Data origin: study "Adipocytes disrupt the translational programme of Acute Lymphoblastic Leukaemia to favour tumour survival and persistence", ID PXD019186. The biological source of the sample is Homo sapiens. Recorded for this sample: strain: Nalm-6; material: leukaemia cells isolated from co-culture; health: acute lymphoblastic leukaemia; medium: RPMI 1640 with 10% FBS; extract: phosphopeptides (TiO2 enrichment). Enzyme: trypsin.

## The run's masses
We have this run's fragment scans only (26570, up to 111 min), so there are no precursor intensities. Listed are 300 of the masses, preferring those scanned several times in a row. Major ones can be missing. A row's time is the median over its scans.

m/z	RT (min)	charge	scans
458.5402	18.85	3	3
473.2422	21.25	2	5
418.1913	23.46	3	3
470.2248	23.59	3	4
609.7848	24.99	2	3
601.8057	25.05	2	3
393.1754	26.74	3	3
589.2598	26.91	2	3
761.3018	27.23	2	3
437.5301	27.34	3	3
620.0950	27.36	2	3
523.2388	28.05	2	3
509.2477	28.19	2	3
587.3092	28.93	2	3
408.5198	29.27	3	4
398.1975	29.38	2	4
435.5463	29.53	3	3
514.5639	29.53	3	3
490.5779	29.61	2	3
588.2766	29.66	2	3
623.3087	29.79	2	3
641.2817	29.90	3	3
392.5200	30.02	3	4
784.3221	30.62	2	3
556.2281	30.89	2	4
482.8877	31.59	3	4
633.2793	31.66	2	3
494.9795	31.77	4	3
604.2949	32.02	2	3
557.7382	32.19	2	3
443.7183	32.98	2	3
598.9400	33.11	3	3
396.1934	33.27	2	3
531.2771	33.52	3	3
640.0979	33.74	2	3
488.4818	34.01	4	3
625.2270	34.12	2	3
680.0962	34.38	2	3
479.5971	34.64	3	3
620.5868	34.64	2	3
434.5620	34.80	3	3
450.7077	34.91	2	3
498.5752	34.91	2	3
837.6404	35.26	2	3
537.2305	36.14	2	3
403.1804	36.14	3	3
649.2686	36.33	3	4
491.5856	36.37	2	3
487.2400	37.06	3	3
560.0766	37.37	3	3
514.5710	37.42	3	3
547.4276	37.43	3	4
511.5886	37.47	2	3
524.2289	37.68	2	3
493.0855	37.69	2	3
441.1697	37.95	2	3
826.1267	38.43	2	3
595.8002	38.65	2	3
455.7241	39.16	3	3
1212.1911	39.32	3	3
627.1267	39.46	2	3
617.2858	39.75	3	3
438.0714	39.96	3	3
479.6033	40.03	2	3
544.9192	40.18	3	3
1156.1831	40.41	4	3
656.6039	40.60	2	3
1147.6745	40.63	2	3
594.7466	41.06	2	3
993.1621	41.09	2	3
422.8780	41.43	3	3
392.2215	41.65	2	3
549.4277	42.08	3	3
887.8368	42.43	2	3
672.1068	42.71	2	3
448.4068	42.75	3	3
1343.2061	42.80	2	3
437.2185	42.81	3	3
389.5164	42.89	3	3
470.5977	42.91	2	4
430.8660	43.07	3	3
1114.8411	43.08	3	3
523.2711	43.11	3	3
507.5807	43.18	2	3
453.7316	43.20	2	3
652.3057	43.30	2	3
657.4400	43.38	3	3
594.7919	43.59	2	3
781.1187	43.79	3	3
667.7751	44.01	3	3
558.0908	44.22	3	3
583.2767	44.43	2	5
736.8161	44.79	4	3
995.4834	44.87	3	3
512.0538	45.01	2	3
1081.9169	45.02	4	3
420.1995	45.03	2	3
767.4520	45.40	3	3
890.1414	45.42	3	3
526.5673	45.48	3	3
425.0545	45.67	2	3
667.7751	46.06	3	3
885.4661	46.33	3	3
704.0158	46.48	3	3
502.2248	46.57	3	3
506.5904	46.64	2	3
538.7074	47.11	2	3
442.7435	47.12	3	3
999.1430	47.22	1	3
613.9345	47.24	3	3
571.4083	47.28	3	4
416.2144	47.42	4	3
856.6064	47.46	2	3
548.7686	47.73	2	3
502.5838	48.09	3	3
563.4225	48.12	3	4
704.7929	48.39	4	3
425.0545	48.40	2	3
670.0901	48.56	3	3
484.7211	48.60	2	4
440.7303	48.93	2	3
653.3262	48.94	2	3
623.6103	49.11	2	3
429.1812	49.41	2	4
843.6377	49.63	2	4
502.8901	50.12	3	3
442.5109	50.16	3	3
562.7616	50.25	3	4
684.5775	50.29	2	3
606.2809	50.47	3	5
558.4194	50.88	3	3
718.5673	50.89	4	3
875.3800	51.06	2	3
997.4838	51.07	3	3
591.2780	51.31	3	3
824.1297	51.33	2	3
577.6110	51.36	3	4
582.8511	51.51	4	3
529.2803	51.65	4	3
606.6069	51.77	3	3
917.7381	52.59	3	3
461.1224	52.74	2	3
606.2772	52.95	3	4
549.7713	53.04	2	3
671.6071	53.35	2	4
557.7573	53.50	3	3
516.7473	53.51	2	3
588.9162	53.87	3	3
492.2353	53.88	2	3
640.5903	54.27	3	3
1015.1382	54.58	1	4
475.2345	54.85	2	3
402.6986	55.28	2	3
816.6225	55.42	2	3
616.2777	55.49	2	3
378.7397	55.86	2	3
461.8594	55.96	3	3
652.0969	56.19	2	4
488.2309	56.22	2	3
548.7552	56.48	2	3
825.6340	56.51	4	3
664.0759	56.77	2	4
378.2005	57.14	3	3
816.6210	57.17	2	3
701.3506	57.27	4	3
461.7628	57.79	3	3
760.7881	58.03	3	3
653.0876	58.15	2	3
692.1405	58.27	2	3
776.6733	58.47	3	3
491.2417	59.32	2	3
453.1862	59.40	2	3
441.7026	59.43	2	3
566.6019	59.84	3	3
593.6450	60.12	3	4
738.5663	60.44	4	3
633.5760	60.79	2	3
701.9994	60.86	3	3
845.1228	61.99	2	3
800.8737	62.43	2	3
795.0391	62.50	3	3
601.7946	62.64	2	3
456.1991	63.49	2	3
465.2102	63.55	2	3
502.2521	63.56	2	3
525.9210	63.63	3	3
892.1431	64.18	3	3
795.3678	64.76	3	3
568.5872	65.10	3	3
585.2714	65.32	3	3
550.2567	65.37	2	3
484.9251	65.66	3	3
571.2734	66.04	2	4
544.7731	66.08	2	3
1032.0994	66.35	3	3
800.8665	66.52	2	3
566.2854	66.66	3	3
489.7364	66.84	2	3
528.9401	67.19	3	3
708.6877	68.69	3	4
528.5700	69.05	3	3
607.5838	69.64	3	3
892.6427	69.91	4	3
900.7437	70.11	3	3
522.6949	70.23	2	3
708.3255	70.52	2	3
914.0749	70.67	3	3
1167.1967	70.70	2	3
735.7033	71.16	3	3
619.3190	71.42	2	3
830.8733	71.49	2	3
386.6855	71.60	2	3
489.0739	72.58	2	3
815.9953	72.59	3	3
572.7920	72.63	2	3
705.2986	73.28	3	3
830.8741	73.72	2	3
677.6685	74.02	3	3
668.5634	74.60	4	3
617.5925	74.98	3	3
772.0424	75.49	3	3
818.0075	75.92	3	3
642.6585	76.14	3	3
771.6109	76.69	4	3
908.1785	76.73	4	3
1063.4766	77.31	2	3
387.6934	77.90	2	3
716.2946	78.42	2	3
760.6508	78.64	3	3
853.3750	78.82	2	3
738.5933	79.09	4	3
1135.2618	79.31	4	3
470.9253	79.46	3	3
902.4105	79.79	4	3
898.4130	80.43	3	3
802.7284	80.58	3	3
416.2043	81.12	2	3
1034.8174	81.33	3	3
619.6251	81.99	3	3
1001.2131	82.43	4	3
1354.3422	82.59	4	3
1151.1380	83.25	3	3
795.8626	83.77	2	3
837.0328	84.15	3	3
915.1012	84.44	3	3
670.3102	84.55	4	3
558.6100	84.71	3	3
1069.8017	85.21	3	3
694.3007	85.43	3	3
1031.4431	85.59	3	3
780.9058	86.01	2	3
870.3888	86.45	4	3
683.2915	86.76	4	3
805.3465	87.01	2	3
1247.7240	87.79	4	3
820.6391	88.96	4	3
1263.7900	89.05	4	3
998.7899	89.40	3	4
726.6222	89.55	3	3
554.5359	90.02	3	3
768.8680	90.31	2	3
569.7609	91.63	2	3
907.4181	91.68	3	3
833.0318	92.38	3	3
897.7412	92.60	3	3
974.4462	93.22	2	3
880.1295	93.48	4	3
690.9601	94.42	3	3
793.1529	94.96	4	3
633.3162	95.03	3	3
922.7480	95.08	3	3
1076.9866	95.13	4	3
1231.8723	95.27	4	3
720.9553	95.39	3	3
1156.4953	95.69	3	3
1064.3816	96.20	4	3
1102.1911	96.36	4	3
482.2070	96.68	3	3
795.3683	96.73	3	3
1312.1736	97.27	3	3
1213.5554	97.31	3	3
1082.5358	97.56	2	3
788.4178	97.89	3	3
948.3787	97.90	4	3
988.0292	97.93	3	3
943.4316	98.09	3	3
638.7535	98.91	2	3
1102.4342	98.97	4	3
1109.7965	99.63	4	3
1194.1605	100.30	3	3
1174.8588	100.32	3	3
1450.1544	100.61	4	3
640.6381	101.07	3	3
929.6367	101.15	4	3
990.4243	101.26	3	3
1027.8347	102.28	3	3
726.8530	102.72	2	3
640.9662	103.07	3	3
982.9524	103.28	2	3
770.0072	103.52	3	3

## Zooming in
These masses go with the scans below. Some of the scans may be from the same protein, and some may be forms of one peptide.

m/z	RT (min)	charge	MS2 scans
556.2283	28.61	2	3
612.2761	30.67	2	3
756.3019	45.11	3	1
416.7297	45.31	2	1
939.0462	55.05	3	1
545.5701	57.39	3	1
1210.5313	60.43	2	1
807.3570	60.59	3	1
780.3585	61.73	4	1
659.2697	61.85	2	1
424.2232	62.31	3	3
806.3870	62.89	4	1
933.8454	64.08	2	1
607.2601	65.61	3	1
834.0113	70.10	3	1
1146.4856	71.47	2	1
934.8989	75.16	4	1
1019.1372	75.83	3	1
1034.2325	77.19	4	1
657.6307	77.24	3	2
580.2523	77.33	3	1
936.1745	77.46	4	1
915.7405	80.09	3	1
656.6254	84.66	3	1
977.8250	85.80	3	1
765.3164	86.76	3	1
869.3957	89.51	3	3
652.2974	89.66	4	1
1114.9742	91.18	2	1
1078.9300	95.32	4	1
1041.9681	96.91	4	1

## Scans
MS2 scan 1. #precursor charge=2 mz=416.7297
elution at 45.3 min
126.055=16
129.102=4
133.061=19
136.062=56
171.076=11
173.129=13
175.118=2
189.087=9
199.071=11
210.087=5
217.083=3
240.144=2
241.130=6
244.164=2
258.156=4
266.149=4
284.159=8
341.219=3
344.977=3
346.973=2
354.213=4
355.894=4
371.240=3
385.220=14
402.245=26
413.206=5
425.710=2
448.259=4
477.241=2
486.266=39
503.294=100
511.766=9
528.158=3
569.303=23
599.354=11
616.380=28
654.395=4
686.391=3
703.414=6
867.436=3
Peptide: unassigned

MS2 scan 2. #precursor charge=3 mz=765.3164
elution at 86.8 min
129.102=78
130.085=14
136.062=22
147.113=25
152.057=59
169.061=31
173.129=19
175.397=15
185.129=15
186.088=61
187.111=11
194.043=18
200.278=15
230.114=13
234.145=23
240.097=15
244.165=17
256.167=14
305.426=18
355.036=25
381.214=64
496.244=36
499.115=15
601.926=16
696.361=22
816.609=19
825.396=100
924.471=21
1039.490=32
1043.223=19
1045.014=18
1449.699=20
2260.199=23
Peptide: GQES[Phospho]SSDQEQVDVESIDFSK (0.35); or GQESS[Phospho]SDQEQVDVESIDFSK (0.30); or GQESSS[Phospho]DQEQVDVESIDFSK (0.25)
The peaks do not settle the modification site.
Assignments, assuming the first: 825.396 y7 | 129.102 y1-18 | 381.214 y3 | 186.088 b2 | 496.244 y4 | 1039.490 y9 | 169.061 b2-17 | 147.113 y1 | 234.145 y2 | 696.361 y6 | 924.471 y8 | 130.085 y1-17

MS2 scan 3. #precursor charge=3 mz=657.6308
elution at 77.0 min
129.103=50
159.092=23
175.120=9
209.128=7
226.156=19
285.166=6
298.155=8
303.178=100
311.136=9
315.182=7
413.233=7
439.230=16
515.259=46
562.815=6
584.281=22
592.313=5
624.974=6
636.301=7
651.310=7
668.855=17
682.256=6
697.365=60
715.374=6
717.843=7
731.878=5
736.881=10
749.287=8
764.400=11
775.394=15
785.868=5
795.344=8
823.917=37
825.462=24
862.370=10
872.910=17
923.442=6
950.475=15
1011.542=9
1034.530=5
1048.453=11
Peptide: KPSGS[Phospho]PDLWKLS[Phospho]PDQR (0.75); or KPS[Phospho]GSPDLWKLS[Phospho]PDQR (0.20)
The peaks do not settle the modification site.
Assignments, assuming the first: 303.178 y2 | 697.365 y6-98 | 515.259 y4 | 825.462 y7-98 | 159.092 imm. W | 584.281 y5-98 | 226.156 b2 | 668.855 y11-98^2 | 872.910 y15-98^2 | 439.230 b5-98 | 950.475 b9-98 | 1048.453 b9 | 764.400 b8-98 | 862.370 b8 | 1011.542 y8-98 | 175.120 y1 | 749.287 b7 | 795.344 y6 | 209.128 b2-17 | 717.843 y11^2 | 413.233 y7-98^2 | 651.310 b7-98 | 315.182 int WK | 562.815 y9-98^2 | 923.442 y7 | 682.256 y5 | 285.166 y2-18 | 624.974 p-98^3 | 785.868 b14-98^2

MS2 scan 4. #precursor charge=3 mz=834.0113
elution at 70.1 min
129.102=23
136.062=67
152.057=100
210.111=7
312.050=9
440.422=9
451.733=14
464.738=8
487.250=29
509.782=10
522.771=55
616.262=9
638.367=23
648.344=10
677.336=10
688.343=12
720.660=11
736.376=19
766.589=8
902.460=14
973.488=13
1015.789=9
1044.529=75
Peptide: unassigned

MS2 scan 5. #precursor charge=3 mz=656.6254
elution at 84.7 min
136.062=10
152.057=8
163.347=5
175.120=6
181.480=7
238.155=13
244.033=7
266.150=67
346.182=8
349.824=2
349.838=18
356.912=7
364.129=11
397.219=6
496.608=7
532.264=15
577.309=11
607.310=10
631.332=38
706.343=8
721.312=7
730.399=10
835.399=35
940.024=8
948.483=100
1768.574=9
Peptide: S[Phospho]DNETNLQQQVVWGNR (0.65); or SDNET[Phospho]NLQQQVVWGNR (0.25)
The peaks do not settle the modification site.
Assignments, assuming the first: 631.332 y5 | 532.264 y4 | 730.399 y6 | 346.182 y3 | 175.120 y1

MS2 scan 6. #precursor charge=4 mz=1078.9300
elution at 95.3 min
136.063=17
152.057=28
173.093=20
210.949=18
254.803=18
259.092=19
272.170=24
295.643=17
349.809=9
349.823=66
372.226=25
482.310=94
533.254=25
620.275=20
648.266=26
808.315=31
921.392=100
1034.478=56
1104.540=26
Peptide: GEEEVT[Phospho]AVDGYETDHQDYC[Carbamidomethyl]EVC[Carbamidomethyl]QQGGEIILC[Carbamidomethyl]DTC[Carbamidomethyl]PR (0.25); or GEEEVTAVDGYET[Phospho]DHQDYC[Carbamidomethyl]EVC[Carbamidomethyl]QQGGEIILC[Carbamidomethyl]DTC[Carbamidomethyl]PR (0.20); or GEEEVTAVDGY[Phospho]ETDHQDYC[Carbamidomethyl]EVC[Carbamidomethyl]QQGGEIILC[Carbamidomethyl]DTC[Carbamidomethyl]PR (0.05); or GEEEVTAVDGYETDHQDY[Phospho]C[Carbamidomethyl]EVC[Carbamidomethyl]QQGGEIILC[Carbamidomethyl]DTC[Carbamidomethyl]PR (0.05)
The peaks do not settle the modification site.
Assignments, assuming the first: 921.392 y7 | 1034.478 y8 | 808.315 y6 | 648.266 y5 | 533.254 y4 | 272.170 y2 | 259.092 int EE

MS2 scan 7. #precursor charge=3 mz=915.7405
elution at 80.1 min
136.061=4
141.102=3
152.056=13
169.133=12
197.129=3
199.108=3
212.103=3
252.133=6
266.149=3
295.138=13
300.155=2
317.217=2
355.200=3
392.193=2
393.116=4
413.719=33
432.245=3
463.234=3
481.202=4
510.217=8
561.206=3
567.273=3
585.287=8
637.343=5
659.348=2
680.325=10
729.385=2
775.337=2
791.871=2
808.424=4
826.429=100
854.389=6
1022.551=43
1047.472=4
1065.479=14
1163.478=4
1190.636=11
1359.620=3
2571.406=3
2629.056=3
Peptide: TPTPSTPGDT[Phospho]QPNT[Phospho]PAPVPPAEDGIK (0.90)
Assignments: 826.429 y8 | 1022.551 y10 | 413.719 y8^2 | 1065.479 b11-98 | 169.133 int PV-28 | 1190.636 y12 | 585.287 b6 | 510.217 int PPAED | 854.389 b9 | 637.343 y13-98^2 | 808.424 y8-18 | 393.116 int PNT[Phospho] | 212.103 int PN | 561.206 int PNT[Phospho]PA | 266.149 int PAP | 199.108 b2 | 432.245 y4 | 567.273 b6-18 | 197.129 int PV | 791.871 y15^2 | 317.217 y3 | 300.155 b3

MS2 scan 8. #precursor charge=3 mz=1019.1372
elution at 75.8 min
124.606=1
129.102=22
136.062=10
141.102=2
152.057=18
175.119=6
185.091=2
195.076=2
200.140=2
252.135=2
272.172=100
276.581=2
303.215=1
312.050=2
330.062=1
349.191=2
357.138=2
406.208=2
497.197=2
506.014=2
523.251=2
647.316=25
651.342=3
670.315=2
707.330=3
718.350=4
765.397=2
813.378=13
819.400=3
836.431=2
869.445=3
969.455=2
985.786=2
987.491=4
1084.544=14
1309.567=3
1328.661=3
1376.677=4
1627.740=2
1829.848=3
Peptide: MELERPGGNEITRGGSTSYGTGSETESPR (0.55)
Assignments: 272.172 y2 | 813.378 b7 | 175.119 y1 | 718.350 y6 | 1829.848 y18 | 185.091 int SP

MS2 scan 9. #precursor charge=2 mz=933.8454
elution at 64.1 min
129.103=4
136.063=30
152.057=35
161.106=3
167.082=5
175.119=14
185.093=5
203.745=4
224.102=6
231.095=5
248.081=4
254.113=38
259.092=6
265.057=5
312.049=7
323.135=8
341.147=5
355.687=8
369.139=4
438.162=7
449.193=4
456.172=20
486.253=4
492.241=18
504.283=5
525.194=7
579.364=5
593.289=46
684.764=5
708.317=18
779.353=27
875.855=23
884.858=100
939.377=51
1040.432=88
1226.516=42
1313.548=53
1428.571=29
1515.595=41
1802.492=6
Peptide: S[Phospho]PSSDSWTC[Carbamidomethyl]ADTSTER (0.90); or SPS[Phospho]SDSWTC[Carbamidomethyl]ADTSTER (0.10)
The peaks do not settle the modification site.
Assignments, assuming the first: 884.858 p-98^2 | 1040.432 y9 | 1313.548 y11 | 939.377 y8 | 593.289 y5 | 1226.516 y10 | 1515.595 y13 | 254.113 b3-98 | 1428.571 y12 | 779.353 y7 | 456.172 b5-98 | 492.241 y4 | 708.317 y6 | 175.119 y1 | 167.082 b2-98 | 341.147 b4-98 | 185.093 int PS | 265.057 b2

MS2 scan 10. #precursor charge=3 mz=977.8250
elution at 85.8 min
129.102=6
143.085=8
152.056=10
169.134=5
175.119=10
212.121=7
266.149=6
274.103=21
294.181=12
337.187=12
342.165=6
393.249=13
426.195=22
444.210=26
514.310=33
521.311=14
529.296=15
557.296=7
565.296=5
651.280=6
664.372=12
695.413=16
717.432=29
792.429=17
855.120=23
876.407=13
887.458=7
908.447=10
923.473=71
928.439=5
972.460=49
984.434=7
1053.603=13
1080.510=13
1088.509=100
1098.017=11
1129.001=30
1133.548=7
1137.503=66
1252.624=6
Peptide: AAEPPVVQPVPPAALSGPSGEEGLS[Phospho]PGGKR (0.60)
Assignments: 923.473 y20-98^2 | 972.460 y20^2 | 514.310 y5 | 274.103 int SGE | 792.429 b8 | 521.311 int PPVVQ | 393.249 int PPVV | 664.372 b7 | 294.181 int PPV | 337.187 int PPAA | 175.119 y1 | 887.458 y27^3 | 266.149 int PPA | 1252.624 y13-98 | 565.296 b6

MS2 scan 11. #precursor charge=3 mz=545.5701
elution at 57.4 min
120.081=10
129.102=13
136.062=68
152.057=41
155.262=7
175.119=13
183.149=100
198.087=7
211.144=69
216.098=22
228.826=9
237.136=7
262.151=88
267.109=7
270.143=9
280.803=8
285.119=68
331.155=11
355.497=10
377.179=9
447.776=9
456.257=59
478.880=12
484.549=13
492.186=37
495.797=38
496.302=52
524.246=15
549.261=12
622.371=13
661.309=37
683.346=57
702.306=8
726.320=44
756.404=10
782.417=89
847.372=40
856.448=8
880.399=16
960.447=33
Peptide: IS[Phospho]QEHLADHFDSR (0.99)
Assignments: 262.151 y2 | 847.372 y7 | 661.309 y5 | 960.447 y8 | 524.246 y4 | 175.119 y1 | 549.261 y9^2 | 331.155 y5^2 | 120.081 imm. F | 377.179 y3

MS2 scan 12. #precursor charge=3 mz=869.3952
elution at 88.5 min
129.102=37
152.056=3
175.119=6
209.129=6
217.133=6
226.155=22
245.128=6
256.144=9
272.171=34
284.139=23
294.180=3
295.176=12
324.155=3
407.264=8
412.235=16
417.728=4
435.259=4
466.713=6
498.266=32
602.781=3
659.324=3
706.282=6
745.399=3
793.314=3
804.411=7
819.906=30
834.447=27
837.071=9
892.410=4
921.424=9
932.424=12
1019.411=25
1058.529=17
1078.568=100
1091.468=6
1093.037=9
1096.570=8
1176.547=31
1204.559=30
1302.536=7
Peptide: KPS[Phospho]PSESPEPWKPFPAVS[Phospho]PEPR (0.98)
Assignments: 1078.568 y10-98 | 272.171 y2 | 498.266 y4 | 1176.547 y10 | 1204.559 b11-98 | 834.447 y8-98 | 1019.411 b9 | 284.139 int PW | 226.155 b2 | 1058.529 y19-98^2 | 412.235 int PWK | 295.176 b3-98 | 932.424 y8 | 921.424 b9-98 | 256.144 int PW-28 | 1302.536 b11 | 209.129 b2-17 | 706.282 b6 | 245.128 int PF | 466.713 y8^2 | 217.133 int PF-28 | 175.119 y1 | 417.728 y8-98^2 | 602.781 b11-98^2 | 745.399 y13-98^2 | 793.314 b7 | 324.155 int PEP

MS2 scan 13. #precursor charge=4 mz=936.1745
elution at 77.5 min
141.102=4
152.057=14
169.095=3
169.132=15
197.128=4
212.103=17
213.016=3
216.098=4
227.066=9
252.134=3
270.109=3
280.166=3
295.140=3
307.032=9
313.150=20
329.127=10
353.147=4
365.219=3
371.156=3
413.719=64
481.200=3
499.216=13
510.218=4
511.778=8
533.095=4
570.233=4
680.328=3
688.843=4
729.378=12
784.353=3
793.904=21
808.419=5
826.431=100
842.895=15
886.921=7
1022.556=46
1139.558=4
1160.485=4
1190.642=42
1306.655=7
Peptide: MSQPGS[Phospho]PS[Phospho]PKTPTPSTPGDTQPNTPAPVPPAEDGIK (0.15); or MSQPGSPS[Phospho]PKT[Phospho]PTPSTPGDTQPNTPAPVPPAEDGIK (0.05); or MSQPGS[Phospho]PSPKT[Phospho]PTPSTPGDTQPNTPAPVPPAEDGIK (0.05)
The peaks do not settle the modification site.
Assignments, assuming the first: 826.431 y8 | 413.719 y8^2 | 1022.556 y10 | 1190.642 y12 | 313.150 int SQP | 212.103 int PN | 169.132 int PV-28 | 499.216 int PGDTQ | 729.378 y7 | 329.127 b3-18 | 511.778 y10^2 | 808.419 y8-18 | 1160.485 b11-98 | 197.128 int PV | 216.098 int SQ | 510.218 int PPAED | 570.233 b6-98 | 371.156 int TPGD | 295.140 int SQP-18 | 270.109 int PGD | 365.219 int PAPV

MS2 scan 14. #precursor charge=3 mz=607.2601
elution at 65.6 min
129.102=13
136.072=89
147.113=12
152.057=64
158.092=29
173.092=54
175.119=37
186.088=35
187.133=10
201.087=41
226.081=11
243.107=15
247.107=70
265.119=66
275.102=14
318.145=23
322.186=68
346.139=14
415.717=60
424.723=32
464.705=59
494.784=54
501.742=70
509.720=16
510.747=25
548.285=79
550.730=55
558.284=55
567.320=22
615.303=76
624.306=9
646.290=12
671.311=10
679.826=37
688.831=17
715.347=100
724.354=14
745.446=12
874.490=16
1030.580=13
Peptide: EYAENIGDGRS[Phospho]PEFR (0.99)
Assignments: 715.347 y13-98^2 | 548.285 y4 | 615.303 y11-98^2 | 501.742 y9-98^2 | 322.186 y2 | 265.119 a2 | 415.717 y7-98^2 | 464.705 y7^2 | 558.284 y10-98^2 | 550.730 y9^2 | 173.092 int AE-28 | 201.087 int AE | 679.826 y12-98^2 | 175.119 y1 | 158.092 y1-17 | 275.102 b2-18 | 346.139 b3-18

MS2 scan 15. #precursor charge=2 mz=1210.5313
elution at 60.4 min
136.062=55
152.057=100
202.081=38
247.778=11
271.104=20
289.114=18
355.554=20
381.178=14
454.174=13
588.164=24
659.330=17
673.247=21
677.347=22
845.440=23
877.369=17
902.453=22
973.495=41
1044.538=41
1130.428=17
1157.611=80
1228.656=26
Peptide: KSVSTSSPAGAAIASTSGASNNSSS[Phospho]N (0.75); or KSVSTSSPAGAAIASTSGASNNSS[Phospho]SN (0.05)
The peaks do not settle the modification site.
Assignments, assuming the first: 1157.611 b13 | 973.495 b11 | 1044.538 b12 | 202.081 y2-98 | 1228.656 b14 | 588.164 y5 | 845.440 b9 | 902.453 b10 | 677.347 b7 | 289.114 y3-98 | 659.330 b7-18

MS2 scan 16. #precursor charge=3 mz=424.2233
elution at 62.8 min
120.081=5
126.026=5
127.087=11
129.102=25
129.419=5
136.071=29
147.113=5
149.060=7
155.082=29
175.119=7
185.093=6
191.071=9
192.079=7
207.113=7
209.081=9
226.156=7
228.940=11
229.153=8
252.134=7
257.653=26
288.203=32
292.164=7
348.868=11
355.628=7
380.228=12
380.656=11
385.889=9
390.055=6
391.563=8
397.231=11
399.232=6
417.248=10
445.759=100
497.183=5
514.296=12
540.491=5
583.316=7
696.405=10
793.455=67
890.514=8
Peptide: KPGPPLS[Phospho]PEIR (0.99)
Assignments: 445.759 y8-98^2 | 793.455 y7-98 | 288.203 y2 | 155.082 int PG | 257.653 y4^2 | 380.228 b4 | 514.296 y4 | 397.231 y7-98^2 | 127.087 int PG-28 | 696.405 y6-98 | 417.248 y3 | 391.563 p-98^3 | 890.514 y8-98 | 583.316 y5-98 | 252.134 int PGP | 175.119 y1 | 226.156 b2 | 292.164 y5-98^2 | 399.232 y3-18

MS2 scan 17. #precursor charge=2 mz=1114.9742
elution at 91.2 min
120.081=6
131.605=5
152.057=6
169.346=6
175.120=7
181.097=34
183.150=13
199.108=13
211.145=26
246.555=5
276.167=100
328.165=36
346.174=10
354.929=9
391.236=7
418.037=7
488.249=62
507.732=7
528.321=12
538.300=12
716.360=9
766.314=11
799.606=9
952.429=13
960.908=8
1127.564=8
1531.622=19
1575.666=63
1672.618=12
Peptide: PLPTFPTSEC[Carbamidomethyl]TS[Phospho]DVEPDTR (0.40); or PLPTFPTS[Phospho]EC[Carbamidomethyl]TSDVEPDTR (0.25); or PLPTFPTSEC[Carbamidomethyl]T[Phospho]SDVEPDTR (0.20); or PLPTFPT[Phospho]SEC[Carbamidomethyl]TSDVEPDTR (0.05)
The peaks do not settle the modification site.
Assignments, assuming the first: 276.167 y2 | 1575.666 y14-98 | 488.249 y4 | 328.165 int PTF-18 | 181.097 int PT-18 | 211.145 b2 | 183.150 a2 | 199.108 int PT | 538.300 b5-18 | 346.174 int PTF | 716.360 y6 | 175.120 y1 | 391.236 b4-18 | 120.081 imm. F

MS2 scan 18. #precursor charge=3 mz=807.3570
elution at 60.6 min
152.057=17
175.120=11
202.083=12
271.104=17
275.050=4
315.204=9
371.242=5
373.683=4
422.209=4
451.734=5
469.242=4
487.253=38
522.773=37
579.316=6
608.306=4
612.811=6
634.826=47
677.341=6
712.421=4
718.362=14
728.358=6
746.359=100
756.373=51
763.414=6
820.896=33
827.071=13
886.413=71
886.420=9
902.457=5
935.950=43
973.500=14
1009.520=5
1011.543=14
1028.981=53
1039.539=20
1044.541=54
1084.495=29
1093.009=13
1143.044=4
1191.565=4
Peptide: KSVSTSSPAGAAIAS[Phospho]TSGASNNSSSN (0.30); or KSVSTSSPAGAAIASTSGASNNSSS[Phospho]N (0.15); or KSVSTSSPAGAAIASTS[Phospho]GASNNSSSN (0.10); or KSVSTSSPAGAAIAST[Phospho]SGASNNSSSN (0.10)
The peaks do not settle the modification site.
Assignments, assuming the first: 1044.541 b12 | 487.253 b11^2 | 522.773 b12^2 | 820.896 b18^2 | 973.500 b11 | 202.083 y2-18 | 315.204 b3 | 579.316 b13^2 | 677.341 b7 | 902.457 b10 | 451.734 b10^2

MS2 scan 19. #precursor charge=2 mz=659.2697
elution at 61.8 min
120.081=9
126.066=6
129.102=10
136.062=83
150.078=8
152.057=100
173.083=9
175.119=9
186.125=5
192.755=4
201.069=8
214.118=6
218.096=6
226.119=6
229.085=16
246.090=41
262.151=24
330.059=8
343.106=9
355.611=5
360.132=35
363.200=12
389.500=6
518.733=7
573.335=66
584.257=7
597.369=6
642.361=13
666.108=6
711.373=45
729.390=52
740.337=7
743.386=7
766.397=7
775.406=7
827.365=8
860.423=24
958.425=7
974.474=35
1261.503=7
Peptide: MNNMSS[Phospho]PLTSR (0.99)
Assignments: 573.335 y5 | 729.390 y7-98 | 246.090 b2 | 974.474 y9-98 | 360.132 b3 | 262.151 y2 | 860.423 y8-98 | 642.361 y6-98 | 363.200 y3 | 175.119 y1 | 343.106 b3-17 | 827.365 y7 | 740.337 y6 | 218.096 a2

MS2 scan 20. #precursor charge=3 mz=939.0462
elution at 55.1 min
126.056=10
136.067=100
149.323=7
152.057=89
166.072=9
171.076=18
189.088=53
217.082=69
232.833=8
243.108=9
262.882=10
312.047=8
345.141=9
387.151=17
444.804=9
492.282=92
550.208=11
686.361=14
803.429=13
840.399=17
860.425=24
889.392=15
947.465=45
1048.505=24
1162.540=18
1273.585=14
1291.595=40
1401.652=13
Peptide: SETS[Phospho]TSDNTETYQENTSSSGHPTFK (0.25); or SETSTS[Phospho]DNTETYQENTSSSGHPTFK (0.20); or SETSTSDNT[Phospho]ETYQENTSSSGHPTFK (0.15); or SET[Phospho]STSDNTETYQENTSSSGHPTFK (0.10)
The peaks do not settle the modification site.
Assignments, assuming the first: 492.282 y4 | 217.082 b2 | 189.088 a2 | 947.465 y9 | 1291.595 y12 | 860.425 y8 | 1048.505 y10 | 1162.540 y11 | 387.151 b4-98 | 1273.585 y12-18 | 686.361 y6 | 345.141 int NTE

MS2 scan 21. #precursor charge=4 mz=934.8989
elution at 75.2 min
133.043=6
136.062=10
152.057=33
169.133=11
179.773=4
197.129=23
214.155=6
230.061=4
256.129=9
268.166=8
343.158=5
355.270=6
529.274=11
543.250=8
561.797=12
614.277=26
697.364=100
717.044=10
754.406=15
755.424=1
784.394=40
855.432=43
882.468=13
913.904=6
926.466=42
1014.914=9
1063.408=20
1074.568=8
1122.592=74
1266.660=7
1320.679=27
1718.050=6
Peptide: SPASAEAPGDS[Phospho]GERSEGEAMEIC[Carbamidomethyl]SEPVAASPAPAGER (0.40); or SPASAEAPGDSGERS[Phospho]EGEAMEIC[Carbamidomethyl]SEPVAASPAPAGER (0.40); or SPASAEAPGDSGERSEGEAMEIC[Carbamidomethyl]S[Phospho]EPVAASPAPAGER (0.05)
The peaks do not settle the modification site.
Assignments, assuming the first: 697.364 y7 | 1122.592 y12 | 855.432 y9 | 926.466 y10 | 784.394 y8 | 614.277 b7 | 197.129 int PV | 1063.408 b21^2 | 561.797 y12^2 | 169.133 int PV-28 | 529.274 y5 | 256.129 b3 | 268.166 int PVA | 133.043 imm. C(cam) | 343.158 b4

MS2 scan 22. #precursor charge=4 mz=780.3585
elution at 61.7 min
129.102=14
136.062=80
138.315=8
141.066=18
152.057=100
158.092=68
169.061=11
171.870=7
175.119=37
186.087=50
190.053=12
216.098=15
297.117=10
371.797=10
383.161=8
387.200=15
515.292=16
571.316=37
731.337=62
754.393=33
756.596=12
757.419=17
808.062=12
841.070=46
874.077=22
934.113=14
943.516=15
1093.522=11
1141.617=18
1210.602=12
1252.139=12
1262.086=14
Peptide: NAGSAVTMSDEHANKPAES[Phospho]PTSVLEKPDR (0.85)
Assignments: 158.092 a2 | 186.087 b2 | 175.119 y1 | 571.316 y10^2 | 754.393 y14-98^2 | 1141.617 y10 | 757.419 y6 | 515.292 y4 | 387.200 y3 | 216.098 int AGS | 943.516 y8 | 169.061 b2-17

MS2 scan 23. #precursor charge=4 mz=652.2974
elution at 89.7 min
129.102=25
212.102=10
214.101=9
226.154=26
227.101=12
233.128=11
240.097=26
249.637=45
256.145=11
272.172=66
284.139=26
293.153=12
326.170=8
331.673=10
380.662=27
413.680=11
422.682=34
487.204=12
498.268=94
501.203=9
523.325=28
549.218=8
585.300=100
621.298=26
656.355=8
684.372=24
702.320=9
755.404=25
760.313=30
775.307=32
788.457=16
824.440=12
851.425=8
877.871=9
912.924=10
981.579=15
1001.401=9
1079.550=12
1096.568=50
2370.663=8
The same neutral mass as scan 12, at another charge. A modification may sit on another residue here, which would move the fragments between the two sites. Recurring here: that scan's b2, y2 and y4.
Peptide: KPS[Phospho]PSES[Phospho]PEPWKPFPAVSPEPR (0.65); or KPSPS[Phospho]ES[Phospho]PEPWKPFPAVSPEPR (0.15); or KPS[Phospho]PS[Phospho]ESPEPWKPFPAVSPEPR (0.10)
The peaks do not settle the modification site.
Assignments, assuming the first: 585.300 y5 | 498.268 y4 | 272.172 y2 | 1096.568 y10 | 249.637 y4^2 | 775.307 b7-98 | 226.154 b2 | 284.139 int PW | 755.404 y7 | 684.372 y6 | 293.153 y5^2 | 227.101 int PE | 1079.550 y10-17 | 256.145 int PW-28 | 912.924 b16-98^2 | 501.203 b9-98^2 | 877.871 b14^2 | 1001.401 b9-98 | 656.355 int PWKPF

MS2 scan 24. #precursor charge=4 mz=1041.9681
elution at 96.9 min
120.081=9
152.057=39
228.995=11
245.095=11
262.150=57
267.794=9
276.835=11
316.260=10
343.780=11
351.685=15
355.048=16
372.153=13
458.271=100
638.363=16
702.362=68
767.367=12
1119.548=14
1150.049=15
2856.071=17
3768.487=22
Peptide: QNEPGLQTEDVQKPPLQMDNSVFLDDDS[Phospho]NQPM[Oxidation]PVSR (0.35); or QNEPGLQTEDVQKPPLQMDNS[Phospho]VFLDDDSNQPM[Oxidation]PVSR (0.20); or QNEPGLQT[Phospho]EDVQKPPLQMDNSVFLDDDSNQPM[Oxidation]PVSR (0.05)
The peaks do not settle the modification site.
Assignments, assuming the first: 458.271 y4 | 702.362 y6 | 262.150 y2 | 638.363 y6-64 | 351.685 y6^2 | 372.153 b3 | 767.367 b7 | 245.095 int PM[Oxidation] | 120.081 imm. F

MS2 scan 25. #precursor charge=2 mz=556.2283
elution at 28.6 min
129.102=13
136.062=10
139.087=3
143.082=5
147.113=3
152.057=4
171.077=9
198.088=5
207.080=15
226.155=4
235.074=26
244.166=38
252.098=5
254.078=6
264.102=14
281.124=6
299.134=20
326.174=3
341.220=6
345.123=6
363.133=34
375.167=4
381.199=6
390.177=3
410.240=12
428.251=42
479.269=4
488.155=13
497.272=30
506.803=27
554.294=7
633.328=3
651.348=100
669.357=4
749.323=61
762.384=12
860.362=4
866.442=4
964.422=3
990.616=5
Peptide: M[Oxidation]SQPGS[Phospho]PSPK (0.90); or M[Oxidation]SQPGSPS[Phospho]PK (0.10)
The peaks do not settle the modification site.
Assignments, assuming the first: 651.348 y7-98 | 749.323 y7 | 428.251 y4 | 244.166 y2 | 363.133 b3 | 497.272 y5-98 | 235.074 b2 | 299.134 b3-64 | 207.080 a2 | 129.102 y1-18 | 410.240 y4-18 | 171.077 b2-64 | 554.294 y6-98 | 345.123 b3-18 | 860.362 y8-17 | 226.155 y2-18 | 375.167 y7^2 | 866.442 y9-98 | 964.422 y9 | 147.113 y1 | 326.174 y7-98^2

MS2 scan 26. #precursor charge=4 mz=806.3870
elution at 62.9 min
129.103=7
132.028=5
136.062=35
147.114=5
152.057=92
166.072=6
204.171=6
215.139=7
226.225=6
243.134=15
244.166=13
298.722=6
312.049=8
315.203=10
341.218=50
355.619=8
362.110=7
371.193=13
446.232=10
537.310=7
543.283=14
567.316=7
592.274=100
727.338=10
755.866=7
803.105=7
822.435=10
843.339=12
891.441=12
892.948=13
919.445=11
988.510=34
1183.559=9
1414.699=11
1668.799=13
Peptide: LEQPEEDKYSKPTAPAPSAPPS[Phospho]PSAPEPPK (0.90)
Assignments: 592.274 y11^2 | 341.218 y3 | 988.510 y10-98 | 243.134 b2 | 543.283 y11-98^2 | 892.948 b16^2 | 244.166 y2 | 371.193 b3 | 822.435 y8 | 446.232 y9-98^2 | 1183.559 y11 | 215.139 a2 | 362.110 int PPS[Phospho] | 567.316 y5 | 129.103 y1-18 | 147.114 y1

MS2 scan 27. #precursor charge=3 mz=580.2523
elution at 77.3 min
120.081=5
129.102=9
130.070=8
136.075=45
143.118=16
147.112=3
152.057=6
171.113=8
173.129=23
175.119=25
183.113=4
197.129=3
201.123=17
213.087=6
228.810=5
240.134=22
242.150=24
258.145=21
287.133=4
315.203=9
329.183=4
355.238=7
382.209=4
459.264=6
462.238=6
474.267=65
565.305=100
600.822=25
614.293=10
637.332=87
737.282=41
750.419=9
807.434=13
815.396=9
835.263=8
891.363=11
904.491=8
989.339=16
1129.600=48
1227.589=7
Peptide: [Acetyl]-SESGHS[Phospho]QPGLYGIER (0.50); or [Acetyl]-SES[Phospho]GHSQPGLYGIER (0.25); or [Acetyl]-S[Phospho]ESGHSQPGLYGIER (0.15)
The peaks do not settle the modification site.
Assignments, assuming the first: 637.332 y5 | 474.267 y4 | 136.075 imm. Y | 737.282 b7-98 | 175.119 y1 | 989.339 b9 | 143.118 int GL-28 | 807.434 y7 | 891.363 b9-98 | 750.419 y6 | 171.113 int GL | 835.263 b7 | 904.491 y8 | 287.133 y2-17

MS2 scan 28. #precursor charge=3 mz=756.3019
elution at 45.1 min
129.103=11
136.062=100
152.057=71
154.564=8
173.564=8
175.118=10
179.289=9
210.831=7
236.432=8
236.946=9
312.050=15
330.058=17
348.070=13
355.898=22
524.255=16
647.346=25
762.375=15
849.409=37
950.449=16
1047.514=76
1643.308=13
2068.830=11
Peptide: M[Oxidation]S[Phospho]PM[Oxidation]GTASGSNSPTSDSASVQR (0.45); or M[Oxidation]SPM[Oxidation]GTASGSNS[Phospho]PTSDSASVQR (0.20); or M[Oxidation]SPM[Oxidation]GTAS[Phospho]GSNSPTSDSASVQR (0.10); or M[Oxidation]SPM[Oxidation]GTASGS[Phospho]NSPTSDSASVQR (0.10)
The peaks do not settle the modification site.
Assignments, assuming the first: 1047.514 y10 | 849.409 y8 | 647.346 y6 | 950.449 y9 | 524.255 y10^2 | 762.375 y7 | 175.118 y1

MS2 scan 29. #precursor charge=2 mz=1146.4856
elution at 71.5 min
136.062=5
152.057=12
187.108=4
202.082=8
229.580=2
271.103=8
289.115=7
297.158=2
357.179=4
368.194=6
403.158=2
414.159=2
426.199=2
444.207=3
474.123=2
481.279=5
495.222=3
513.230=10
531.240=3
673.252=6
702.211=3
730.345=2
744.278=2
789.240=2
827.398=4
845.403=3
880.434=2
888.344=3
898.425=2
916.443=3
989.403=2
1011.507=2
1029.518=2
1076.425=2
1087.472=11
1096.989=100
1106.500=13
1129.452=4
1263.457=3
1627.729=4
Peptide: SVSTSSPAGAAIASTSGASNNSSS[Phospho]N (0.70); or SVSTSSPAGAAIASTSGASNNSS[Phospho]SN (0.15)
The peaks do not settle the modification site.
Assignments, assuming the first: 202.082 y2-98 | 289.115 y3-98 | 368.194 int PAGAA | 481.279 int PAGAAI | 357.179 b4-18 | 827.398 b10-18 | 187.108 b2 | 1263.457 y13 | 531.240 b6-18 | 444.207 b5-18 | 916.443 b11 | 845.403 b10 | 702.211 y6 | 1011.507 b12-18 | 898.425 b11-18 | 1029.518 b12 | 403.158 int SNNS | 789.240 y7 | 297.158 int PAGA | 474.123 y4

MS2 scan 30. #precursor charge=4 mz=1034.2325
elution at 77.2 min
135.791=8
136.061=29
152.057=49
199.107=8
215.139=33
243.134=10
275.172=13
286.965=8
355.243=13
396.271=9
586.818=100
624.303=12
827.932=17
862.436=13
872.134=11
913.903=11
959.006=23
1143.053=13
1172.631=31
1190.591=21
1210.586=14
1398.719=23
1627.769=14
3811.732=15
Peptide: LEQPEEDKYSKPTAPAPS[Phospho]APPS[Phospho]PSAPEPPKADLFEQK (0.25); or LEQPEEDKYSKPTAPAPS[Phospho]APPSPS[Phospho]APEPPKADLFEQK (0.05); or LEQPEEDKYS[Phospho]KPTAPAPSAPPS[Phospho]PSAPEPPKADLFEQK (0.05); or LEQPEEDKYSKPTAPAPSAPPS[Phospho]PS[Phospho]APEPPKADLFEQK (0.05)
The peaks do not settle the modification site.
Assignments, assuming the first: 586.818 y10^2 | 215.139 a2 | 1172.631 y10 | 1398.719 y12 | 1210.586 y23-98^2 | 275.172 y2 | 243.134 b2 | 199.107 int PT

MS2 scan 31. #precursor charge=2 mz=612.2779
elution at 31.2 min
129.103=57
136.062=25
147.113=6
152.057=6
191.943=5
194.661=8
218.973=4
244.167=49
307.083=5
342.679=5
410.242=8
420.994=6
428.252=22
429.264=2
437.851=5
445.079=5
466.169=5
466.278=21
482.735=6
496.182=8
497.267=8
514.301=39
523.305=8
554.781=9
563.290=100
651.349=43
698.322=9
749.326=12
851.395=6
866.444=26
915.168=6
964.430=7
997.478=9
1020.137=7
Relative to scan 25, this peptide measures about 112.10 Da heavier. Shared peaks include that scan's y1, y2, y4 and y7.
Peptide: KMSQPGS[Phospho]PSPK (0.98)
Assignments: 563.290 p-98^2 | 129.103 y1-18 | 244.167 y2 | 651.349 y7-98 | 866.444 y9-98 | 428.252 y4 | 749.326 y7 | 997.478 y10-98 | 410.242 y4-18 | 147.113 y1

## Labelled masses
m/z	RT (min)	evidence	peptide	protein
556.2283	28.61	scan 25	M[Oxidation]SQPGS[Phospho]PSPK (site uncertain)	CHD4
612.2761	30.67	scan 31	KMSQPGS[Phospho]PSPK	CHD4
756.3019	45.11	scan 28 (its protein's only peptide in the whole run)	M[Oxidation]S[Phospho]PM[Oxidation]GTASGSNSPTSDSASVQR (site uncertain)	ZFAND5 (rests on one peptide)
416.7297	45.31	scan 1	unknown	-
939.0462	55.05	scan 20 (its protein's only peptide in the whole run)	SETS[Phospho]TSDNTETYQENTSSSGHPTFK (only a guess)	RNF138, if the peptide is right (rests on one peptide)
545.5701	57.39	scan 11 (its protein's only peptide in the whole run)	IS[Phospho]QEHLADHFDSR	PLCG1 (rests on one peptide)
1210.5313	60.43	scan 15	KSVSTSSPAGAAIASTSGASNNSSS[Phospho]N (uncertain)	TLK2, if the peptide is right
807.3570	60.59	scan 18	KSVSTSSPAGAAIAS[Phospho]TSGASNNSSSN (only a guess)	TLK2, if the peptide is right
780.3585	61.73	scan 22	NAGSAVTMSDEHANKPAES[Phospho]PTSVLEKPDR	ZNF407
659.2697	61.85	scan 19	MNNMSS[Phospho]PLTSR	DENND4A
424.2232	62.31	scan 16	KPGPPLS[Phospho]PEIR	CHAMP1
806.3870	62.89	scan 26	LEQPEEDKYSKPTAPAPSAPPS[Phospho]PSAPEPPK	MLLT6
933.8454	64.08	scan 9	S[Phospho]PSSDSWTC[Carbamidomethyl]ADTSTER (site uncertain)	ARFGAP1
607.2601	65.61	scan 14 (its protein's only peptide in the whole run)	EYAENIGDGRS[Phospho]PEFR	CTNNBL1 (rests on one peptide)
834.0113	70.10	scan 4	unknown	-
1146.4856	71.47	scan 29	SVSTSSPAGAAIASTSGASNNSSS[Phospho]N (site uncertain)	TLK2
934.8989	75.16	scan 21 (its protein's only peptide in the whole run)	SPASAEAPGDS[Phospho]GERSEGEAMEIC[Carbamidomethyl]SEPVAASPAPAGER (site uncertain)	ZNF511 (rests on one peptide)
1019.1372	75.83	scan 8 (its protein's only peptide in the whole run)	MELERPGGNEITRGGSTSYGTGSETESPR (uncertain)	FGA, if the peptide is right (rests on one peptide)
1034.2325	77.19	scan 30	LEQPEEDKYSKPTAPAPS[Phospho]APPS[Phospho]PSAPEPPKADLFEQK (only a guess)	MLLT6, if the peptide is right
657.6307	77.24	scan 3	KPSGS[Phospho]PDLWKLS[Phospho]PDQR (site uncertain)	CHAMP1
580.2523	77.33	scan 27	[Acetyl]-SESGHS[Phospho]QPGLYGIER (site uncertain)	SMG9
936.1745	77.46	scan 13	MSQPGS[Phospho]PS[Phospho]PKTPTPSTPGDTQPNTPAPVPPAEDGIK (only a guess)	CHD4, if the peptide is right
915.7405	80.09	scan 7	TPTPSTPGDT[Phospho]QPNT[Phospho]PAPVPPAEDGIK	CHD4
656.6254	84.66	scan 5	S[Phospho]DNETNLQQQVVWGNR (site uncertain)	DENND4A
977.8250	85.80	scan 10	AAEPPVVQPVPPAALSGPSGEEGLS[Phospho]PGGKR (uncertain)	KDM6B, if the peptide is right
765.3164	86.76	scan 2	GQES[Phospho]SSDQEQVDVESIDFSK (site uncertain)	CHAMP1
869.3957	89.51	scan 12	KPS[Phospho]PSESPEPWKPFPAVS[Phospho]PEPR	CHAMP1
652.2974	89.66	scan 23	KPS[Phospho]PSES[Phospho]PEPWKPFPAVSPEPR (site uncertain)	CHAMP1
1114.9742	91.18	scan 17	PLPTFPTSEC[Carbamidomethyl]TS[Phospho]DVEPDTR (site uncertain)	DDX54
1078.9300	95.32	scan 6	GEEEVT[Phospho]AVDGYETDHQDYC[Carbamidomethyl]EVC[Carbamidomethyl]QQGGEIILC[Carbamidomethyl]DTC[Carbamidomethyl]PR (only a guess)	CHD4, if the peptide is right
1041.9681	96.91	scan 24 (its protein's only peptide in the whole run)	QNEPGLQTEDVQKPPLQMDNSVFLDDDS[Phospho]NQPM[Oxidation]PVSR (only a guess)	C1orf174, if the peptide is right (rests on one peptide)

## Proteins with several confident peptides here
- Scans 2, 3, 12, 16 and 23: 4 peptides of Chromosome alignment-maintaining phosphoprotein 1 (CHAMP1, Q96JM3). These scans cover residues 280-301, 421-431, 441-456 and 648-667 of its 812 residues.
- Scans 5 and 19: 2 peptides of C-myc promoter-binding protein (DENND4A, Q7Z401). These scans cover residues 1015-1030 and 1212-1222 of its 1863 residues.
- Scans 7, 25 and 31: 3 peptides of Chromodomain-helicase-DNA-binding protein 4 (CHD4, Q14839). These scans cover residues 1529-1565 of its 1912 residues. Scans 6 and 13 may belong here too.